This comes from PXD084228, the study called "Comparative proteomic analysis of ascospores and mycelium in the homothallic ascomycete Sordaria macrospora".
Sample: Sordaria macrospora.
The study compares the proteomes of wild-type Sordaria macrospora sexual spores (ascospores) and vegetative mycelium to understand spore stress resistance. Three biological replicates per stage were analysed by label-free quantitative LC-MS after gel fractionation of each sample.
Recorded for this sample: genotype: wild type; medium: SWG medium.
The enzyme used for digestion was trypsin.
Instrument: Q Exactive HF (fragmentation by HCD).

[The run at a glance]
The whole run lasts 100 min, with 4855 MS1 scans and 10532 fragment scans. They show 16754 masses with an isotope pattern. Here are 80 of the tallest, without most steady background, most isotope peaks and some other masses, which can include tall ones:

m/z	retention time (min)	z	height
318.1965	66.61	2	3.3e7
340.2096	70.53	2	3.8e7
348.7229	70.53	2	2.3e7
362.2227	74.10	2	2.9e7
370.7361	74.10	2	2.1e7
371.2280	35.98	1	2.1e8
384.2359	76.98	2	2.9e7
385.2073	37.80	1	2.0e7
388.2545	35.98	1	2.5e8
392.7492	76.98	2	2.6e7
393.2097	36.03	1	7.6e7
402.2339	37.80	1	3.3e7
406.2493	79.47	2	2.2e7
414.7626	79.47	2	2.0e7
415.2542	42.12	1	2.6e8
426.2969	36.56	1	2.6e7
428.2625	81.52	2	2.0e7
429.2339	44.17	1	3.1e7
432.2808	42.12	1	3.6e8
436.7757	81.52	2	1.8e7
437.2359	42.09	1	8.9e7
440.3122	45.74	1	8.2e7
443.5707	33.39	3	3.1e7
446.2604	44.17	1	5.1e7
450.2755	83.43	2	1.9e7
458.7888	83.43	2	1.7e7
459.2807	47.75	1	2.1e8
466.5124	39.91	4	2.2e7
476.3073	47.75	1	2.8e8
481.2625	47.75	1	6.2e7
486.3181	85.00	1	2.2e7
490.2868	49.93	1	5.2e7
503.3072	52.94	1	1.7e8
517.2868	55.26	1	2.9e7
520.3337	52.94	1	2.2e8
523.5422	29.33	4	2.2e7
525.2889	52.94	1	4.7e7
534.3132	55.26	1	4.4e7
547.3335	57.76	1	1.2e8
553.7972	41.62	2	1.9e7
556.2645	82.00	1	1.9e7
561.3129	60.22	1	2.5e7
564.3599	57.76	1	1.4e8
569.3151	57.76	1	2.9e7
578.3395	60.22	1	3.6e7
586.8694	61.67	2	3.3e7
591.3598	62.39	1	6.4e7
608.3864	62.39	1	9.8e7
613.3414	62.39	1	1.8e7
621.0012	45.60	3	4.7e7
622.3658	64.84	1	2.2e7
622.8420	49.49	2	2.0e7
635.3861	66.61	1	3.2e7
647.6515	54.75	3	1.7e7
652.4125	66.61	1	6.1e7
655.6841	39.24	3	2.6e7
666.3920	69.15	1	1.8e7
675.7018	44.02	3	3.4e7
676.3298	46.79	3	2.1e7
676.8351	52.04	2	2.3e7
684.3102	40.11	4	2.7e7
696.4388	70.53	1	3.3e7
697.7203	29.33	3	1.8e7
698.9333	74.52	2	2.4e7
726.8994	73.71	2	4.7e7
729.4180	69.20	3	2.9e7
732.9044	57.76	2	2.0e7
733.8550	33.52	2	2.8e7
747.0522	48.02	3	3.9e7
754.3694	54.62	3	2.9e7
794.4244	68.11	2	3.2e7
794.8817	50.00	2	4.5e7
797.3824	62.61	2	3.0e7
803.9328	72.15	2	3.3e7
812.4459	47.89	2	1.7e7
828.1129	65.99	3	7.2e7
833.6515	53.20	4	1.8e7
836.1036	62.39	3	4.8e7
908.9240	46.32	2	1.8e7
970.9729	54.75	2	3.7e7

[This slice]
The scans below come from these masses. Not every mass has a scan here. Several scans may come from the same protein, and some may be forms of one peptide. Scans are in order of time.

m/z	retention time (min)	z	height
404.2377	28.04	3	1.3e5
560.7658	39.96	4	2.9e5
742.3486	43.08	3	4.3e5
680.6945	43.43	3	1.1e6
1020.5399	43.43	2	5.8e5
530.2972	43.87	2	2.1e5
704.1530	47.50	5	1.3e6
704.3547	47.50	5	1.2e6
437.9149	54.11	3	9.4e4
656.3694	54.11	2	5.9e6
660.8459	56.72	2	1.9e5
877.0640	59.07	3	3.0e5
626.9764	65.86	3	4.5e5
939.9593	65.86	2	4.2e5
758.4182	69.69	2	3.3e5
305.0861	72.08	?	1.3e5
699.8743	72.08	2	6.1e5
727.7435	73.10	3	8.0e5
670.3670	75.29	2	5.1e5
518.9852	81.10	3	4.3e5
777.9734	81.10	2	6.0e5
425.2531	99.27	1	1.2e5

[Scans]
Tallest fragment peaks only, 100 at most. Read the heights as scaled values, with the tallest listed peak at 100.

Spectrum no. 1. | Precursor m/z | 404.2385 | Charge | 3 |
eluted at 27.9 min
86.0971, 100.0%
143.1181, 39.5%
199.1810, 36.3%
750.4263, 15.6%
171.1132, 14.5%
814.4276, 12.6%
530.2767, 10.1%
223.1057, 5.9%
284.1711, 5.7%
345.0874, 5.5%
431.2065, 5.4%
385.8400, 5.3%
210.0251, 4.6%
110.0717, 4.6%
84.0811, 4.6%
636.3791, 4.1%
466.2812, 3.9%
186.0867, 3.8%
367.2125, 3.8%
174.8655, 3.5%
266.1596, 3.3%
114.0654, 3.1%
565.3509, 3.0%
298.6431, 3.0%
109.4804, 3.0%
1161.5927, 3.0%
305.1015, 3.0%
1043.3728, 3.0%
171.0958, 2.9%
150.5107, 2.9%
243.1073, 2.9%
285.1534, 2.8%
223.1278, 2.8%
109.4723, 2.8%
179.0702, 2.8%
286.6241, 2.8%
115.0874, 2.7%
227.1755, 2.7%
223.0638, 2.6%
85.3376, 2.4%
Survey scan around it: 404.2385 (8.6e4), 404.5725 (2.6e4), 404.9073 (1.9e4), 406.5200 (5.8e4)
Labelled peaks:
mz,ion
84.08,immonium K-17
86.10,immonium L/I
110.07,immonium H
143.12,internal-LG-28
171.11,internal-LG
186.09,internal-GGA
199.18,a2
227.18,b2
266.16,y2-18
284.17,y2
285.15,internal-GLGG
431.21,y3
466.28,y4-64
530.28,y4
636.38,y6-64
750.43,y8-64
814.43,y8
Call: LLGLGGAVVM[+15.9949]HK, highly likely, 90%
Protein: DUF2433 domain-containing protein (SMACR_00681, A0A8S8ZWR2)

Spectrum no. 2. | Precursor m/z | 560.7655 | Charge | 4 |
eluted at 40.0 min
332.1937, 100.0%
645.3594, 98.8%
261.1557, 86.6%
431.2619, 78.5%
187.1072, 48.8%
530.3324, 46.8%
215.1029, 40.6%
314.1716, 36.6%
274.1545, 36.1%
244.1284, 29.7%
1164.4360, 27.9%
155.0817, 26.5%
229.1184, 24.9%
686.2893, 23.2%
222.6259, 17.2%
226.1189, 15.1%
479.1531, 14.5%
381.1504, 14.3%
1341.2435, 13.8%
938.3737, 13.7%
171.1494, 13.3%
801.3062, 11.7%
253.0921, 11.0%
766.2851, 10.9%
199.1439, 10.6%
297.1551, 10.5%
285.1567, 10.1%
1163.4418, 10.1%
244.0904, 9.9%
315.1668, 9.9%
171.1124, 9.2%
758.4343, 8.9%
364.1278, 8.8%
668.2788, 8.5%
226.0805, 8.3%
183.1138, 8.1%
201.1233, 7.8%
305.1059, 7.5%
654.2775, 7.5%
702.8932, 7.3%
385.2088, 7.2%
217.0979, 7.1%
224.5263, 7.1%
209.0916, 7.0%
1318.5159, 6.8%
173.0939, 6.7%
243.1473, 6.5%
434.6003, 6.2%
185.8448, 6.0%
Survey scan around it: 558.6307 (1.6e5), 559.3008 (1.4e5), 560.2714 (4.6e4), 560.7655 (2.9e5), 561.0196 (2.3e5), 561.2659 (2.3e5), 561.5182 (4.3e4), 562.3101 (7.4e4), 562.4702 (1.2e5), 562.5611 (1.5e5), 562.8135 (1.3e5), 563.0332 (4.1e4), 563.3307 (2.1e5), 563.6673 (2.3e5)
Labelled peaks:
mz,ion
155.08,internal-PG
171.11,internal-VA
171.15,internal-VV-28
187.11,internal-DV-28
199.14,internal-VV
201.12,internal-LD-28
215.10,internal-DV
226.08,b2-18
229.12,internal-LD
243.15,y2-18
244.09,b2
244.13,y2-17
253.09,internal-DH
261.16,y2
285.16,internal-VAN
314.17,y6-18(2+)
315.17,y3-17
332.19,y3
364.13,b3-17
381.15,b3
385.21,internal-DVVA
431.26,y4
479.15,b4-17
530.33,y5
645.36,y6
668.28,b12(2+)
758.43,y7
801.31,b7
938.37,b8
1163.44,b10-18
1164.44,b10-17
1318.52,b12-17
Call: QDHN[+0.9840]GFTHQDPGFLDVVANK, highly likely, 95%
Protein: Phosphoketolase (SMACR_06396, A0A8S8ZI62)

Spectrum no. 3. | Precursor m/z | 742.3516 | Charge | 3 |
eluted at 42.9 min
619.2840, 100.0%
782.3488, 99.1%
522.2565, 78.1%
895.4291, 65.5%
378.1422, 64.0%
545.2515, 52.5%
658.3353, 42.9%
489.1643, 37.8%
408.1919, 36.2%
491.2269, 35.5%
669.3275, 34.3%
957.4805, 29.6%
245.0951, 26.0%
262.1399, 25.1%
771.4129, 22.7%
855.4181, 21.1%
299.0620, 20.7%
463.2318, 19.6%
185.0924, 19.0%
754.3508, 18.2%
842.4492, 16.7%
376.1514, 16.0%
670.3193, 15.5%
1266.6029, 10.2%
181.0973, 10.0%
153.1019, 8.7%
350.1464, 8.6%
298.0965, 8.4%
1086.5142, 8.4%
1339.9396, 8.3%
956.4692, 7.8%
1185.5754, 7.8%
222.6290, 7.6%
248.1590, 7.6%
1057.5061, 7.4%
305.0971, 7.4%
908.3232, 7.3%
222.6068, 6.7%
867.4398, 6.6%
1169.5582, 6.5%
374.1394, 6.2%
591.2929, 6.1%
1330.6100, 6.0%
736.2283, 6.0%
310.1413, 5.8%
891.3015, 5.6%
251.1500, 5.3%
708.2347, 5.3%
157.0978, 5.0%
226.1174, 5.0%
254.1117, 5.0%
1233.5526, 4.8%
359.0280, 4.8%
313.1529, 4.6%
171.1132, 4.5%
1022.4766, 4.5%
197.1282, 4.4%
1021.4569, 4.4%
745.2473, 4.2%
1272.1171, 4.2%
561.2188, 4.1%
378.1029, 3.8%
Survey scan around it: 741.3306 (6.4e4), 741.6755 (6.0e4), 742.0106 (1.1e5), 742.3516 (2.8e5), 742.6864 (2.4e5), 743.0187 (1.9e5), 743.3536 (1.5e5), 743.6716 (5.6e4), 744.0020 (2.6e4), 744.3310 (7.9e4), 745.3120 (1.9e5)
Labelled peaks:
mz,ion
245.10,internal-PM[+15.9949]
248.16,y2
251.15,internal-HL
298.10,internal-HC[+57.0215]
310.14,b5(2+)
350.15,a3
374.14,internal-PM[+15.9949]E
378.14,b3
408.19,y3
463.23,a4
489.16,internal-PM[+15.9949]ED
491.23,b4
545.25,y4
619.28,b5
658.34,y5
754.35,a6
771.41,y6
782.35,b6
842.45,y7
867.44,a7
895.43,b7
957.48,y8
1057.51,y17(2+)
1086.51,y9
1169.56,y10-64
1233.55,y10
1330.61,y11
Call: [-17.0265]-QEHLQYLPM[+15.9949]EDAIIHC[+57.0215]TK, almost certain, 99%
Protein: Phosphoketolase (SMACR_06396, A0A8S8ZI62)

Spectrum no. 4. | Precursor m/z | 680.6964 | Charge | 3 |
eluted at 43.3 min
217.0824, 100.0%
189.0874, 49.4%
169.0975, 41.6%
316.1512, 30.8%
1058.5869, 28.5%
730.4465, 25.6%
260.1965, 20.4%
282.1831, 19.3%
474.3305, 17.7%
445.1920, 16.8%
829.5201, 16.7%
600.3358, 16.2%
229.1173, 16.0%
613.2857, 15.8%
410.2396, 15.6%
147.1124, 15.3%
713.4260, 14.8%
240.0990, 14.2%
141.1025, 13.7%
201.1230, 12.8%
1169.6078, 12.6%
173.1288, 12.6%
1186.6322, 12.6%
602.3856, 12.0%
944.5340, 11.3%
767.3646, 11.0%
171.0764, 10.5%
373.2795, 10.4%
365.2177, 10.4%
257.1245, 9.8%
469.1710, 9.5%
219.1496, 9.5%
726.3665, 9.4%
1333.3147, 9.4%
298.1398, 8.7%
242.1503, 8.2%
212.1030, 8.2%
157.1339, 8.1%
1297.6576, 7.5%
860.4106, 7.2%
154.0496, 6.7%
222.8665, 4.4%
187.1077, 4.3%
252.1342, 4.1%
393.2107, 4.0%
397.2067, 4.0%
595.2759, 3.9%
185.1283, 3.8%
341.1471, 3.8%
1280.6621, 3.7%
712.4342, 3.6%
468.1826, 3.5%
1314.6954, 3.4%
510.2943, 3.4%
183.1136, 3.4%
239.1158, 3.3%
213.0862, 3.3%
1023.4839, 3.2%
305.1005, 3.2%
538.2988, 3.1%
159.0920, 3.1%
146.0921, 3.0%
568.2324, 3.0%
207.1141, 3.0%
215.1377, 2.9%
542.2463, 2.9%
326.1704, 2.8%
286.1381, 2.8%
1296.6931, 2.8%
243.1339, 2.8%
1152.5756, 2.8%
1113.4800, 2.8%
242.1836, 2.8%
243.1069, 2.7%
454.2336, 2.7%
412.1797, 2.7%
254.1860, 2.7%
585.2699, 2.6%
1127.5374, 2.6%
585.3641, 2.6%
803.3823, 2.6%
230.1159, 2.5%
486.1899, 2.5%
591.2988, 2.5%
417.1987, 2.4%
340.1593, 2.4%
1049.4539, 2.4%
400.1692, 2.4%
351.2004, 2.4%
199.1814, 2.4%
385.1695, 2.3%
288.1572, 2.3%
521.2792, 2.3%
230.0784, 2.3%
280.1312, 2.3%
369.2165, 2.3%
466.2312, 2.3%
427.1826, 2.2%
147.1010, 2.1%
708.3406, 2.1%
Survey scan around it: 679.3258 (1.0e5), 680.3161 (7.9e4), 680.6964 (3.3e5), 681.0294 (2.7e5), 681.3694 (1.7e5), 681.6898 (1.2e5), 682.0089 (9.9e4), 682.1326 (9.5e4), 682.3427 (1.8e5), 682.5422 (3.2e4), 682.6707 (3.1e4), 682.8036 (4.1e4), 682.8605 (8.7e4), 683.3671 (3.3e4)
Labelled peaks:
mz,ion
141.10,internal-PA-28
147.11,y1
157.13,internal-AI-28
169.10,internal-PA
185.13,internal-AI
189.09,a2
201.12,internal-EV-28
215.14,internal-TL
217.08,b2
229.12,internal-EV
230.08,internal-ND
242.15,internal-IQ
243.11,internal-QN
257.12,internal-QQ
260.20,y2
282.18,internal-PAI
288.16,a3
298.14,b3-18
316.15,b3
326.17,internal-VEP
373.28,y3
397.21,internal-VEPA
410.24,internal-PAIQ
417.20,a4
427.18,b4-18
445.19,b4
474.33,y4
521.28,y9-17(2+)
538.30,internal-PAIQQ
542.25,b5
585.36,y5-17
595.28,b6-18
602.39,y5
613.29,b6
712.43,y6-18
713.43,y6-17
726.37,b7
730.45,y6
829.52,y7
944.53,y8
1058.59,y9
1169.61,y10-17
1186.63,y10
1296.69,y11-18
1297.66,y11-17
1314.70,y11
Call: SEVEPAIQQNDVQQTLLK, almost certain, 99%
Protein: DUF2433 domain-containing protein (SMACR_00681, A0A8S8ZWR2)

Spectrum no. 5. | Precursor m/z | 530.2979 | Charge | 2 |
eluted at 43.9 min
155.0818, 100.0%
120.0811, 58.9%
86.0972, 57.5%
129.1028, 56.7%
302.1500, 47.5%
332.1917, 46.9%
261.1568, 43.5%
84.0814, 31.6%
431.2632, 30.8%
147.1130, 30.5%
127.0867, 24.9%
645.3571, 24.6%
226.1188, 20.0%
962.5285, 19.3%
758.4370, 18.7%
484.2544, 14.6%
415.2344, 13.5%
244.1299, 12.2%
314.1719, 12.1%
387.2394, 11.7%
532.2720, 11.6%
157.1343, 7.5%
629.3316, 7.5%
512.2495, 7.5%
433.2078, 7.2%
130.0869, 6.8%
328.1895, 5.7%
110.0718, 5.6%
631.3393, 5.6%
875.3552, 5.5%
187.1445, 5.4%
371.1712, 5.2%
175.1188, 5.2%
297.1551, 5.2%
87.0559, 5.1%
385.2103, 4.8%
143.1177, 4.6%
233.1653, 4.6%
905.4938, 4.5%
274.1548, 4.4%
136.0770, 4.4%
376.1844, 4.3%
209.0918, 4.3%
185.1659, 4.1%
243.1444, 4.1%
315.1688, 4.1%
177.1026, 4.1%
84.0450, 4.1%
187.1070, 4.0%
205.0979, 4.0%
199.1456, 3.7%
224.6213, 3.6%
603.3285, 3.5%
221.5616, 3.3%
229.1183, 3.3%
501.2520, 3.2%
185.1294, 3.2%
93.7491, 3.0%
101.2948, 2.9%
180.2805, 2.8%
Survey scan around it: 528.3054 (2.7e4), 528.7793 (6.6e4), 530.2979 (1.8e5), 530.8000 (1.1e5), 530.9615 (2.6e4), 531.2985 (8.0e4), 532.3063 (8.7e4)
Relative to scan 2, this peptide measures about 1180.45 Da lighter. Shared peaks include scan 2's y2, y3, y4, y6 and y7.
Labelled peaks:
mz,ion
84.08,immonium K-17
86.10,immonium L/I
87.06,immonium N
120.08,immonium F
127.09,a2
129.10,y1-18
130.09,y1-17
147.11,y1
155.08,b2
177.10,internal-GF-28
199.15,internal-VV
205.10,internal-GF
229.12,internal-LD
243.14,y2-18
244.13,y2-17
261.16,y2
274.15,a3
302.15,b3
314.17,y6-18(2+)
315.17,y3-17
328.19,internal-LDV
332.19,y3
376.18,internal-FLD
385.21,internal-DVVA
387.24,a4
415.23,b4
431.26,y4
433.21,internal-GFLD
512.25,b5-18
629.33,b6
645.36,y6
758.44,y7
905.49,y8
962.53,y9
Call: PGFLDVVANK, almost certain, 99%
Protein: Phosphoketolase (SMACR_06396, A0A8S8ZI62)

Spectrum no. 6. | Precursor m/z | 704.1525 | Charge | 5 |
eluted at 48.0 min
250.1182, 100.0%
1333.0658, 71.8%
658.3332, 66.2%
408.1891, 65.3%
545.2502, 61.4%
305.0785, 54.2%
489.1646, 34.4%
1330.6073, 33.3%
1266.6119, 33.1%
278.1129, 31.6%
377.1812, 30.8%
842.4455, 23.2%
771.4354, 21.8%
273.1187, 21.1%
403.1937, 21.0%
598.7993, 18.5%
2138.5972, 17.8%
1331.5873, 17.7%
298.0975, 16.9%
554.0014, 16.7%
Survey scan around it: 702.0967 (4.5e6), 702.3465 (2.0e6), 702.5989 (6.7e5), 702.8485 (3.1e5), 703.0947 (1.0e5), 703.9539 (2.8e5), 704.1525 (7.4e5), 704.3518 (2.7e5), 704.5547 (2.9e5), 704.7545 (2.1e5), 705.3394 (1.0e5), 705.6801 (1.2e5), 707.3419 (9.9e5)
Labelled peaks:
mz,ion
273.12,b3
377.18,internal-NYV
408.19,y3
489.16,internal-PM[+15.9949]ED
545.25,y4
658.33,y5
842.45,y7
1266.61,y11-64
1330.61,y11
Call: SANYVNVIVADKQEHLQYLPM[+15.9949]EDAIIHC[+57.0215]TK isolated at M+1, about even, 40% / SANYVN[+0.9840]VIVADKQEHLQYLPM[+15.9949]EDAIIHC[+57.0215]TK, less likely, 10%
Protein: Phosphoketolase (SMACR_06396, A0A8S8ZI62), if the peptide is right

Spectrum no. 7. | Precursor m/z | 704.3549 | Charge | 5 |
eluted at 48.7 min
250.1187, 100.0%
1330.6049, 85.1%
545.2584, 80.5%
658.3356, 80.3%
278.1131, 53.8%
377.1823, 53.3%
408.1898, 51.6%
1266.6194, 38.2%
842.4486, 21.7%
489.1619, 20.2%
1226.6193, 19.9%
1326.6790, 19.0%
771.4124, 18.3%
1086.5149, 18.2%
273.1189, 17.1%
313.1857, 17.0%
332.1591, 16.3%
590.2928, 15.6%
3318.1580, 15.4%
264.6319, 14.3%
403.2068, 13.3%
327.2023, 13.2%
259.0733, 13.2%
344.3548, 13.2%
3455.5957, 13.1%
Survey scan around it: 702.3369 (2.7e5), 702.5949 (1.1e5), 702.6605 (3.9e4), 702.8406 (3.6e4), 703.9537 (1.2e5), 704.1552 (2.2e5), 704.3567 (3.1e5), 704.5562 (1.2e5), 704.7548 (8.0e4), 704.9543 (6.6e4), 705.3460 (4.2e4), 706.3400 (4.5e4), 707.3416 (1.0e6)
Labelled peaks:
mz,ion
250.12,internal-NY-28
273.12,b3
278.11,internal-NY
313.19,internal-VNV
327.20,internal-NVI
377.18,internal-NYV
408.19,y3
489.16,internal-PM[+15.9949]ED
545.26,y4
658.34,y5
771.41,y6
842.45,y7
1086.51,y9
1330.60,y11
Call: SANYVNVIVADKQEHLQYLPM[+15.9949]EDAIIHC[+57.0215]TK isolated at M+2, more likely than not, 80% / SANYVN[+0.9840]VIVADKQEHLQYLPM[+15.9949]EDAIIHC[+57.0215]TK isolated at M+1, less likely, 5%
Protein: Phosphoketolase (SMACR_06396, A0A8S8ZI62)

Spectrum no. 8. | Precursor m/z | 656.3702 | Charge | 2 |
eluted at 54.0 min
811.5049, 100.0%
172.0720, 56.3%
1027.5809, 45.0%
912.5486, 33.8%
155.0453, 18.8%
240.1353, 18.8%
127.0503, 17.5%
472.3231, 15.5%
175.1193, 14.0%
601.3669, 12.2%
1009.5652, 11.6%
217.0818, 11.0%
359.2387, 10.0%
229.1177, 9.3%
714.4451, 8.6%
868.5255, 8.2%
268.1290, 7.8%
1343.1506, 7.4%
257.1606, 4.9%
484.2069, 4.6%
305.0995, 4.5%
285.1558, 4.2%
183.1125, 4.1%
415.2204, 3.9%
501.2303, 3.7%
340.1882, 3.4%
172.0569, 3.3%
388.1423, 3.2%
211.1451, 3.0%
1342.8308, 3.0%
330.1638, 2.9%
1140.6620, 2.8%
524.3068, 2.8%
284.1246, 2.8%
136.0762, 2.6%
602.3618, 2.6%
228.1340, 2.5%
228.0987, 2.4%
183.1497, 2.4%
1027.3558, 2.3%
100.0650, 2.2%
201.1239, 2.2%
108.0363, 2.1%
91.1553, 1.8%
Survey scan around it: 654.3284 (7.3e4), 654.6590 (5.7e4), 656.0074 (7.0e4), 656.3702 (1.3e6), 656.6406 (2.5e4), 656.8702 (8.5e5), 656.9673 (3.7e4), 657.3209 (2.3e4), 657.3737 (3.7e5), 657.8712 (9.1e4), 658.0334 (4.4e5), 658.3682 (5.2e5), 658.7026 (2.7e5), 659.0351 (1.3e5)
Labelled peaks:
mz,ion
155.05,b2-17
172.07,b2
175.12,y1
183.15,internal-PL-28
201.12,internal-ID-28
211.15,internal-PL
217.08,internal-DT
228.13,internal-NI
229.12,internal-ID
257.16,a3
268.13,b3-17
285.16,b3
330.16,internal-IDT
340.19,internal-PLE
359.24,y3
472.32,y4
484.21,b5-17
501.23,b5
524.31,internal-PLELA
601.37,y5
714.45,y6
811.50,y7
912.55,y8
1009.57,y9-18
1027.58,y9
1140.66,y10
Call: GNIDTPLELAIR, almost certain, 99%
Protein: Phosphoketolase (SMACR_06396, A0A8S8ZI62)

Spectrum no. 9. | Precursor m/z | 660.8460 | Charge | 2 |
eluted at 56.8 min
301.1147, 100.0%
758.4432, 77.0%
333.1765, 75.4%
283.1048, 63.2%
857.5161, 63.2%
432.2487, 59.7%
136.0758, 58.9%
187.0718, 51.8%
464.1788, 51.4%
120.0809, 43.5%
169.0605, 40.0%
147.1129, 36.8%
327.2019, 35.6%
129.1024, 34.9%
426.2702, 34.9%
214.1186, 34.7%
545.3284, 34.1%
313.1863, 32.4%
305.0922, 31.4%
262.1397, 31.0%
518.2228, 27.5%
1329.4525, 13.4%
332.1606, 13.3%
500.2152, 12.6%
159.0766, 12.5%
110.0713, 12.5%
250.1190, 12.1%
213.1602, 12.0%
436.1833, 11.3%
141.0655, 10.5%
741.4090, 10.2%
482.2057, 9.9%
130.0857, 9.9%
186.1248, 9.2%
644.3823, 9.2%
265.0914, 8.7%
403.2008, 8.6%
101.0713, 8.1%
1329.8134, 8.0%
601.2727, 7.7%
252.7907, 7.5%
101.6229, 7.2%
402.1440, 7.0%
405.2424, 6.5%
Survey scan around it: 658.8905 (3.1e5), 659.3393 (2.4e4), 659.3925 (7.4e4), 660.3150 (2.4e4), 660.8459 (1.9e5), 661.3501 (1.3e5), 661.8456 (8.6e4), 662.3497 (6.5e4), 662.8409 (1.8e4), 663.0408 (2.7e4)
Labelled peaks:
mz,ion
129.10,y1-18
130.09,y1-17
136.08,immonium Y
147.11,y1
159.08,a2
169.06,b2-18
186.12,internal-VN-28
187.07,b2
213.16,internal-VI
214.12,internal-VN
262.14,y2
283.10,b3-18
301.11,b3
313.19,internal-VNV
327.20,internal-NVI
333.18,y3
426.27,internal-VNVI
432.25,y4
436.18,a4
464.18,b4
545.33,y5
741.41,y7-17
758.44,y7
857.52,y8
Call: [+27.9949]-SANYVNVIVADK, highly likely, 85%
Protein: Phosphoketolase (SMACR_06396, A0A8S8ZI62)

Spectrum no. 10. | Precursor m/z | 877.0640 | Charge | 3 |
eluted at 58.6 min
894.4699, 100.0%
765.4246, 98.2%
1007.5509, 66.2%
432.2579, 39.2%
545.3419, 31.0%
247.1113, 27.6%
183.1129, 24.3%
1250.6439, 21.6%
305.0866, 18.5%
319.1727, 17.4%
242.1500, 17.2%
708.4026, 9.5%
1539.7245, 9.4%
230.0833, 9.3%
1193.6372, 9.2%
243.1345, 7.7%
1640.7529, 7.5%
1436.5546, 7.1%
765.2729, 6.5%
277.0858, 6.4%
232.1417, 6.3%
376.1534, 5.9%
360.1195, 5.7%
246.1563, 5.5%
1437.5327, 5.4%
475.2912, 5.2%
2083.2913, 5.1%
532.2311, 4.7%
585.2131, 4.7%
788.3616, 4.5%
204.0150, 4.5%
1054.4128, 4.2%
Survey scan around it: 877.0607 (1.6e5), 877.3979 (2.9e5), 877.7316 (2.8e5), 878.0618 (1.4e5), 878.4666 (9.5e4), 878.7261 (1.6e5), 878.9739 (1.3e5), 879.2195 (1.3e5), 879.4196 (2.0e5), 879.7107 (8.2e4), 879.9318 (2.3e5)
Labelled peaks:
mz,ion
183.11,b2-64
232.14,y2
243.13,internal-LE
247.11,b2
277.09,internal-M[+15.9949]E
319.17,y3
376.15,b3
432.26,y4
545.34,y5
708.40,y6
765.42,y7
894.47,y8
1007.55,y9
1193.64,y10
1250.64,y11
1436.55,b12
1539.72,y13
Call: VM[+15.9949]EM[+15.9949]LSEHTC[+57.0215]EGWLEGYILSGR, almost certain, 99%
Protein: Phosphoketolase (SMACR_06396, A0A8S8ZI62)

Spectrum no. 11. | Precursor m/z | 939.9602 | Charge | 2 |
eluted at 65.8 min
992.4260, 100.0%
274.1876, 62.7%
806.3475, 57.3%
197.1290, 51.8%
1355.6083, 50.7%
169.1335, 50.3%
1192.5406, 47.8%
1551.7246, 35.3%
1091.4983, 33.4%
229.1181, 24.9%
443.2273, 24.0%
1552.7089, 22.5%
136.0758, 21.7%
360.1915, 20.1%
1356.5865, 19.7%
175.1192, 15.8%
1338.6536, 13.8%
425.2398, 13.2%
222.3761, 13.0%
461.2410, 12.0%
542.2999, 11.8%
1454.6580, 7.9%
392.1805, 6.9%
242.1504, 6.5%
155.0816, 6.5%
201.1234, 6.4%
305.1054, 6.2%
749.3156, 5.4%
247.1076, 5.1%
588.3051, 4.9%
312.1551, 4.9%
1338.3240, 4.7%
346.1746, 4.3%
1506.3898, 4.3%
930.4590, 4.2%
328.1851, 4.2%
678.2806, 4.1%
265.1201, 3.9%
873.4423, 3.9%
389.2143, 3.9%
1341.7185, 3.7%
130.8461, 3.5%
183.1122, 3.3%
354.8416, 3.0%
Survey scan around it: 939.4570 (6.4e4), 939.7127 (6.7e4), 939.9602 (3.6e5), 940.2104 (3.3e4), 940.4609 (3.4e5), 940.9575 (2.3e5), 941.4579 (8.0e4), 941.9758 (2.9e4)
Labelled peaks:
mz,ion
136.08,immonium Y
169.13,internal-VP-28
175.12,y1
197.13,internal-VP
201.12,a2
229.12,b2
247.11,internal-YT-18
265.12,internal-YT
274.19,y2
312.16,internal-DVP
328.19,b3
360.19,internal-PVY
389.21,y3
425.24,b4
461.24,internal-PVYT
678.28,y5
806.35,y7
992.43,y8
1091.50,y9
1192.54,y10
1355.61,y11
1551.72,y13
Call: LDVPVYTVWGAC[+57.0215]EDVR, almost certain, 99%
Protein: DUF2433 domain-containing protein (SMACR_00681, A0A8S8ZWR2)

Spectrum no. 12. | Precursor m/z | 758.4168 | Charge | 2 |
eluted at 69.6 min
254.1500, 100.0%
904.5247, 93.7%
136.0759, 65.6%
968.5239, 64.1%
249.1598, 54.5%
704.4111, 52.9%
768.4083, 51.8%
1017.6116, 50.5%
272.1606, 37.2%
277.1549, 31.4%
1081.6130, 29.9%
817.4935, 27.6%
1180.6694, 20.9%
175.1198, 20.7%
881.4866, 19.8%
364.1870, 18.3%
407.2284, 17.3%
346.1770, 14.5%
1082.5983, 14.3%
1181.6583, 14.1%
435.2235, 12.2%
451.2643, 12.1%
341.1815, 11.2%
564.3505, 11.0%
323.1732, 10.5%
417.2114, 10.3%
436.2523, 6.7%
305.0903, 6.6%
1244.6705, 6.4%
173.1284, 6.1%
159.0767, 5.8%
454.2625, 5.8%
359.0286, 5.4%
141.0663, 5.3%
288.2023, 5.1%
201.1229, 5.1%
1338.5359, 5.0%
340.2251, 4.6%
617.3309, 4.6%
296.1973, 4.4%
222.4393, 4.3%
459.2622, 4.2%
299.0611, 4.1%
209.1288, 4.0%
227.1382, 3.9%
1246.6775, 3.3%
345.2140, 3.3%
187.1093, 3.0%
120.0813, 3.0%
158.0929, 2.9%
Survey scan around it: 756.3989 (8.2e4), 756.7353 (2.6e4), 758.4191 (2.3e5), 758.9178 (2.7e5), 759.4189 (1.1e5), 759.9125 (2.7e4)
Labelled peaks:
mz,ion
136.08,immonium Y
141.07,b2-18
158.09,y1-17
159.08,b2
173.13,internal-SL-28
175.12,y1
201.12,internal-SL
249.16,internal-LY-28
254.15,b3-18
272.16,b3
277.15,internal-LY
288.20,y2
346.18,internal-SLY-18
364.19,internal-SLY
407.23,a4
417.21,b4-18
435.22,b4
451.26,y3
564.35,y4
617.33,b6-18
704.41,y6-64
768.41,y6
817.49,y7-64
881.49,y7
904.52,y8-64
968.52,y8
1017.61,y9-64
1081.61,y9
1180.67,y10-64
1244.67,y10
Call: ASLYLSLGM[+15.9949]IYLR, almost certain, 99%
Protein: Phosphoketolase (SMACR_06396, A0A8S8ZI62)

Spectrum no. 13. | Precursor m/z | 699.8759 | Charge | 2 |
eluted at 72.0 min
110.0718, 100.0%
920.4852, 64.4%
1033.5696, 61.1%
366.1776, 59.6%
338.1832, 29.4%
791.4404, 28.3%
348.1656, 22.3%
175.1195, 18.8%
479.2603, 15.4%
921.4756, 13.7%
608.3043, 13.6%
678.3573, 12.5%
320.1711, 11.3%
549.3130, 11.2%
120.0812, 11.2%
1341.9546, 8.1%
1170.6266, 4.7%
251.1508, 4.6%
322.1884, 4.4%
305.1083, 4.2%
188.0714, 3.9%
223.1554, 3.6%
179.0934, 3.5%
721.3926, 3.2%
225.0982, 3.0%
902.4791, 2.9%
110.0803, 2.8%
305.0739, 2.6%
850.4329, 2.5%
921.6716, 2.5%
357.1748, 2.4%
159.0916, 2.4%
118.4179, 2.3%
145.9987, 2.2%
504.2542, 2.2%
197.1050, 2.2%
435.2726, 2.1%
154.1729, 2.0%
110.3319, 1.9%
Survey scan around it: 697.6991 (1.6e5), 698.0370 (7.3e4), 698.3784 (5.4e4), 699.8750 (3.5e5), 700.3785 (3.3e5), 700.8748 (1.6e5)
Labelled peaks:
mz,ion
110.07,immonium H
120.08,immonium F
175.12,y1
197.11,internal-SH-28
223.16,internal-HL-28
225.10,internal-SH
251.15,internal-HL
322.19,y2
338.18,a3
348.17,b3-18
357.17,internal-LEN
366.18,b3
435.27,y3
479.26,b4
549.31,y4
608.30,b5
678.36,y5
721.39,b6
791.44,y6
850.43,b7
902.48,y7-18
920.49,y7
1033.57,y8
1170.63,y9
Call: [+27.9949]-ISHLELENLFR, highly likely, 85%
Protein: Phosphoketolase (SMACR_06396, A0A8S8ZI62)

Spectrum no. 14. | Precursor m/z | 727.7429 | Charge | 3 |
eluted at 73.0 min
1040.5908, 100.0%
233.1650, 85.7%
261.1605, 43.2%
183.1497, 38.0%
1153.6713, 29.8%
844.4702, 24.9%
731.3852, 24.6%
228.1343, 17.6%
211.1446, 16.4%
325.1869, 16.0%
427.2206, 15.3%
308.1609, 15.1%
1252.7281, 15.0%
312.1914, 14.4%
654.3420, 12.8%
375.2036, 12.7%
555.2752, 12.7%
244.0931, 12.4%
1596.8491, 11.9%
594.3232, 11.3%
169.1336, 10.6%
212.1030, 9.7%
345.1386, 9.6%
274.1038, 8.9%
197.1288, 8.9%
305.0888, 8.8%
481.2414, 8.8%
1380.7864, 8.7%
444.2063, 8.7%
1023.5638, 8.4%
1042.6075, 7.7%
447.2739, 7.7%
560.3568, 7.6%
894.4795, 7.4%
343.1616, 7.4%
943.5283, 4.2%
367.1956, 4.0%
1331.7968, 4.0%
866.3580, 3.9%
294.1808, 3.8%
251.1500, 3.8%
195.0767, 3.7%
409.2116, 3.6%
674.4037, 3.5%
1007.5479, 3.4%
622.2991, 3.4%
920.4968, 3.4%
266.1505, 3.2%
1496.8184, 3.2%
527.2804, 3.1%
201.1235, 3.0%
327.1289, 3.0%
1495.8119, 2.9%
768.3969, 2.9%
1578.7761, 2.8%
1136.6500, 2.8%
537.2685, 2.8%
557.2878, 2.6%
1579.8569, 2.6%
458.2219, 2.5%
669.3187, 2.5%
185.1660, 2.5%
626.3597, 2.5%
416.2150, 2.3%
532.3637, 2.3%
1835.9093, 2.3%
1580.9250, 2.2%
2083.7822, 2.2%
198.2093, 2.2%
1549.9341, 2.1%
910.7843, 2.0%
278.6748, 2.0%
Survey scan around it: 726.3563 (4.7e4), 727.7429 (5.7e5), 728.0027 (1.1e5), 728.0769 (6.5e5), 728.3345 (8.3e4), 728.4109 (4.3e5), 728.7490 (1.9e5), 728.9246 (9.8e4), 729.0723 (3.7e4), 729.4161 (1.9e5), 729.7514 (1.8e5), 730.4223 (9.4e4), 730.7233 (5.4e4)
Labelled peaks:
mz,ion
169.13,internal-PV-28
183.15,internal-PI-28
197.13,internal-PV
211.14,internal-PI
212.10,internal-NP
228.13,internal-LN
233.17,a2
244.09,internal-DGA
251.15,internal-LH
261.16,b2
274.10,internal-TDG
294.18,internal-PIT-18
312.19,internal-PIT
325.19,internal-LNP
343.16,internal-DGAV
345.14,internal-TDGA
367.20,y3
375.20,b3
427.22,internal-PITD
447.27,internal-PVLH
481.24,y4
555.28,internal-PITDGA
560.36,internal-PVLHL
594.32,y5
731.39,y6
844.47,y7
943.53,y8
1023.56,y9-17
1040.59,y9
1136.65,y10-17
1153.67,y10
1252.73,y11
1380.79,y13
1495.81,y14
1496.82,y14 M+1
1579.86,y15-17
1596.85,y15
Call: FLNPITDGAVLPVLHLNGYK, almost certain, 99%
Protein: Phosphoketolase (SMACR_06396, A0A8S8ZI62)

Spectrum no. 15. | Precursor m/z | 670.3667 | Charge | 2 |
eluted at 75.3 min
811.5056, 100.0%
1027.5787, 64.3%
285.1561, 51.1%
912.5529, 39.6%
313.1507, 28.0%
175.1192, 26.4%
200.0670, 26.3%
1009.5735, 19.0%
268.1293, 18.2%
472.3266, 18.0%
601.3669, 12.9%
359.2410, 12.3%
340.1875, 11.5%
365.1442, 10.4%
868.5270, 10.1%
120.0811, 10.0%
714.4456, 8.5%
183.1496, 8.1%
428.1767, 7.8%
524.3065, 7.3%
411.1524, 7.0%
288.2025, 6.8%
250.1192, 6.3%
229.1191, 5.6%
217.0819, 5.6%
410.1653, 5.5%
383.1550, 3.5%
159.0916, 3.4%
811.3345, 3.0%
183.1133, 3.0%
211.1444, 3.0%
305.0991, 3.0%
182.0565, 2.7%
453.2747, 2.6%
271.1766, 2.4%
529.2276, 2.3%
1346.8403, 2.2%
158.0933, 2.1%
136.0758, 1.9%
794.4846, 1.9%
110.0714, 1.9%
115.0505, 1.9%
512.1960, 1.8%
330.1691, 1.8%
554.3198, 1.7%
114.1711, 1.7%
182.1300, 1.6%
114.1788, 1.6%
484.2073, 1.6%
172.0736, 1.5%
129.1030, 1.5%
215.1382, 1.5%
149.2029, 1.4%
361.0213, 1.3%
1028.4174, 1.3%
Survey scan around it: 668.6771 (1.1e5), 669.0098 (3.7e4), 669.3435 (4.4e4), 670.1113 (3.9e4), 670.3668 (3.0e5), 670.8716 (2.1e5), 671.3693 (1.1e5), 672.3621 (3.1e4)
Against scan 8, this peptide measures about 27.99 Da heavier. Recurring here: that scan's y1, y3, y4, y5, y6, y7, y8 and y9. Shifted by that mass: that scan's b2 to 200.07, b3 to 313.15, b5 to 529.23.
Labelled peaks:
mz,ion
158.09,y1-17
172.07,a2
175.12,y1
182.06,b2-18
183.15,internal-PL-28
200.07,b2
211.14,internal-PL
217.08,internal-DT
229.12,internal-ID
271.18,y2-17
285.16,a3
288.20,y2
313.15,b3
330.17,internal-IDT
340.19,internal-PLE
359.24,y3
410.17,b4-18
411.15,b4-17
428.18,b4
453.27,internal-PLEL
472.33,y4
512.20,b5-17
524.31,internal-PLELA
529.23,b5
601.37,y5
714.45,y6
794.48,y7-17
811.51,y7
912.55,y8
1009.57,y9-18
1027.58,y9
Call: [+27.9949]-GNIDTPLELAIR, highly likely, 85%
Protein: Phosphoketolase (SMACR_06396, A0A8S8ZI62)

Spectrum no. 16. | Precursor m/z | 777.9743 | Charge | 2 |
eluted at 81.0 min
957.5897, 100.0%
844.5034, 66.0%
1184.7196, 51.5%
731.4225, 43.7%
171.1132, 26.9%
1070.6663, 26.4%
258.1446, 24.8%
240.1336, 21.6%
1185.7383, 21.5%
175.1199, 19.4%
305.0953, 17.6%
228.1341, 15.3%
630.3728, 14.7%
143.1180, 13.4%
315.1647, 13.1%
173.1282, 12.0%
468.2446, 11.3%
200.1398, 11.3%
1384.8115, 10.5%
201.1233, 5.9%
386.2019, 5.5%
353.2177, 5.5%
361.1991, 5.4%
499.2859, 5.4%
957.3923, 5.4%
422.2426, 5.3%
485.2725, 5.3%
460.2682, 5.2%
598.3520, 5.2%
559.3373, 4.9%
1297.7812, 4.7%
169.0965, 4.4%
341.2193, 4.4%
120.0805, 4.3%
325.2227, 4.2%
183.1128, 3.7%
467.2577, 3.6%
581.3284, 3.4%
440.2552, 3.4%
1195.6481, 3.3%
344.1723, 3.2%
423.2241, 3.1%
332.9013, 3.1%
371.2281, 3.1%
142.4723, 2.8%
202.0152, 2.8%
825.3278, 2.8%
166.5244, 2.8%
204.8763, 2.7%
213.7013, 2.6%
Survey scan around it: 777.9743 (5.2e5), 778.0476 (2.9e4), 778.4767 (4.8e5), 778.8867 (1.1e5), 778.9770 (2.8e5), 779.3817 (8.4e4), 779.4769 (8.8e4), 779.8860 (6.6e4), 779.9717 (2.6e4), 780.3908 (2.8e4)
Labelled peaks:
mz,ion
143.12,a2
171.11,b2
173.13,internal-SL-28
175.12,y1
183.11,internal-SL-18
200.14,internal-LN-28
201.12,internal-SL
228.13,internal-LN
240.13,b3-18
258.14,b3
315.16,internal-SLN
341.22,internal-LNI
344.17,y2-17
353.22,b4-18
361.20,y2
371.23,b4
386.20,internal-ASLN
460.27,y3
467.26,b5-18
468.24,b5-17
485.27,b5
559.34,y4
581.33,b6-17
598.35,b6
630.37,y5
731.42,y6
844.50,y7
957.59,y8
1070.67,y9
1184.72,y10
1297.78,y11
Call: VASLNILLTAVVWR, almost certain, 99%
Protein: Phosphoketolase (SMACR_06396, A0A8S8ZI62)

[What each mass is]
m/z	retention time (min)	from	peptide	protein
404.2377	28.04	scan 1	LLGLGGAVVM[+15.9949]HK	DUF2433 domain-containing protein (A0A8S8ZWR2)
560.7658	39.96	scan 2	QDHN[+0.9840]GFTHQDPGFLDVVANK	Phosphoketolase (A0A8S8ZI62)
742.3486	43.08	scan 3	[-17.0265]-QEHLQYLPM[+15.9949]EDAIIHC[+57.0215]TK	Phosphoketolase (A0A8S8ZI62)
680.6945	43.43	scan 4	SEVEPAIQQNDVQQTLLK	DUF2433 domain-containing protein (A0A8S8ZWR2)
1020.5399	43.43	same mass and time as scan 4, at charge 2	SEVEPAIQQNDVQQTLLK	DUF2433 domain-containing protein (A0A8S8ZWR2)
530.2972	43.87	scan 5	PGFLDVVANK	Phosphoketolase (A0A8S8ZI62)
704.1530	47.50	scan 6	SANYVNVIVADKQEHLQYLPM[+15.9949]EDAIIHC[+57.0215]TK isolated at M+1 (only a guess)	Phosphoketolase (A0A8S8ZI62), if the peptide is right
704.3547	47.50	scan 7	SANYVNVIVADKQEHLQYLPM[+15.9949]EDAIIHC[+57.0215]TK isolated at M+2 (uncertain)	Phosphoketolase (A0A8S8ZI62)
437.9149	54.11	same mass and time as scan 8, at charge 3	GNIDTPLELAIR	Phosphoketolase (A0A8S8ZI62)
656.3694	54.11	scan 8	GNIDTPLELAIR	Phosphoketolase (A0A8S8ZI62)
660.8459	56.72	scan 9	[+27.9949]-SANYVNVIVADK	Phosphoketolase (A0A8S8ZI62)
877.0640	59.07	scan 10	VM[+15.9949]EM[+15.9949]LSEHTC[+57.0215]EGWLEGYILSGR	Phosphoketolase (A0A8S8ZI62)
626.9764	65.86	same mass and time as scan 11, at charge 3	LDVPVYTVWGAC[+57.0215]EDVR	DUF2433 domain-containing protein (A0A8S8ZWR2)
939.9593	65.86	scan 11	LDVPVYTVWGAC[+57.0215]EDVR	DUF2433 domain-containing protein (A0A8S8ZWR2)
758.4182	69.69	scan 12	ASLYLSLGM[+15.9949]IYLR	Phosphoketolase (A0A8S8ZI62)
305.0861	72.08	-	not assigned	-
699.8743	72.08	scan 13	[+27.9949]-ISHLELENLFR	Phosphoketolase (A0A8S8ZI62)
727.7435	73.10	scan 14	FLNPITDGAVLPVLHLNGYK	Phosphoketolase (A0A8S8ZI62)
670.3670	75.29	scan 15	[+27.9949]-GNIDTPLELAIR	Phosphoketolase (A0A8S8ZI62)
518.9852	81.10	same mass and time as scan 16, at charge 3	VASLNILLTAVVWR	Phosphoketolase (A0A8S8ZI62)
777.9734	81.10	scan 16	VASLNILLTAVVWR	Phosphoketolase (A0A8S8ZI62)
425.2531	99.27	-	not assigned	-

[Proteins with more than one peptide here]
- Scans 1, 4 and 11: 3 peptides of DUF2433 domain-containing protein (SMACR_00681, A0A8S8ZWR2). These scans cover residues 144-159, 194-205 and 318-335 of its 695 residues.
- Scans 2, 3, 5, 7, 8, 9, 10, 12, 13, 14, 15 and 16: 11 peptides of Phosphoketolase (SMACR_06396, A0A8S8ZI62). These scans cover residues 41-53, 209-228, 238-248, 477-498, 535-568, 594-623 and 739-750 of its 827 residues. Scan 6 may belong here too.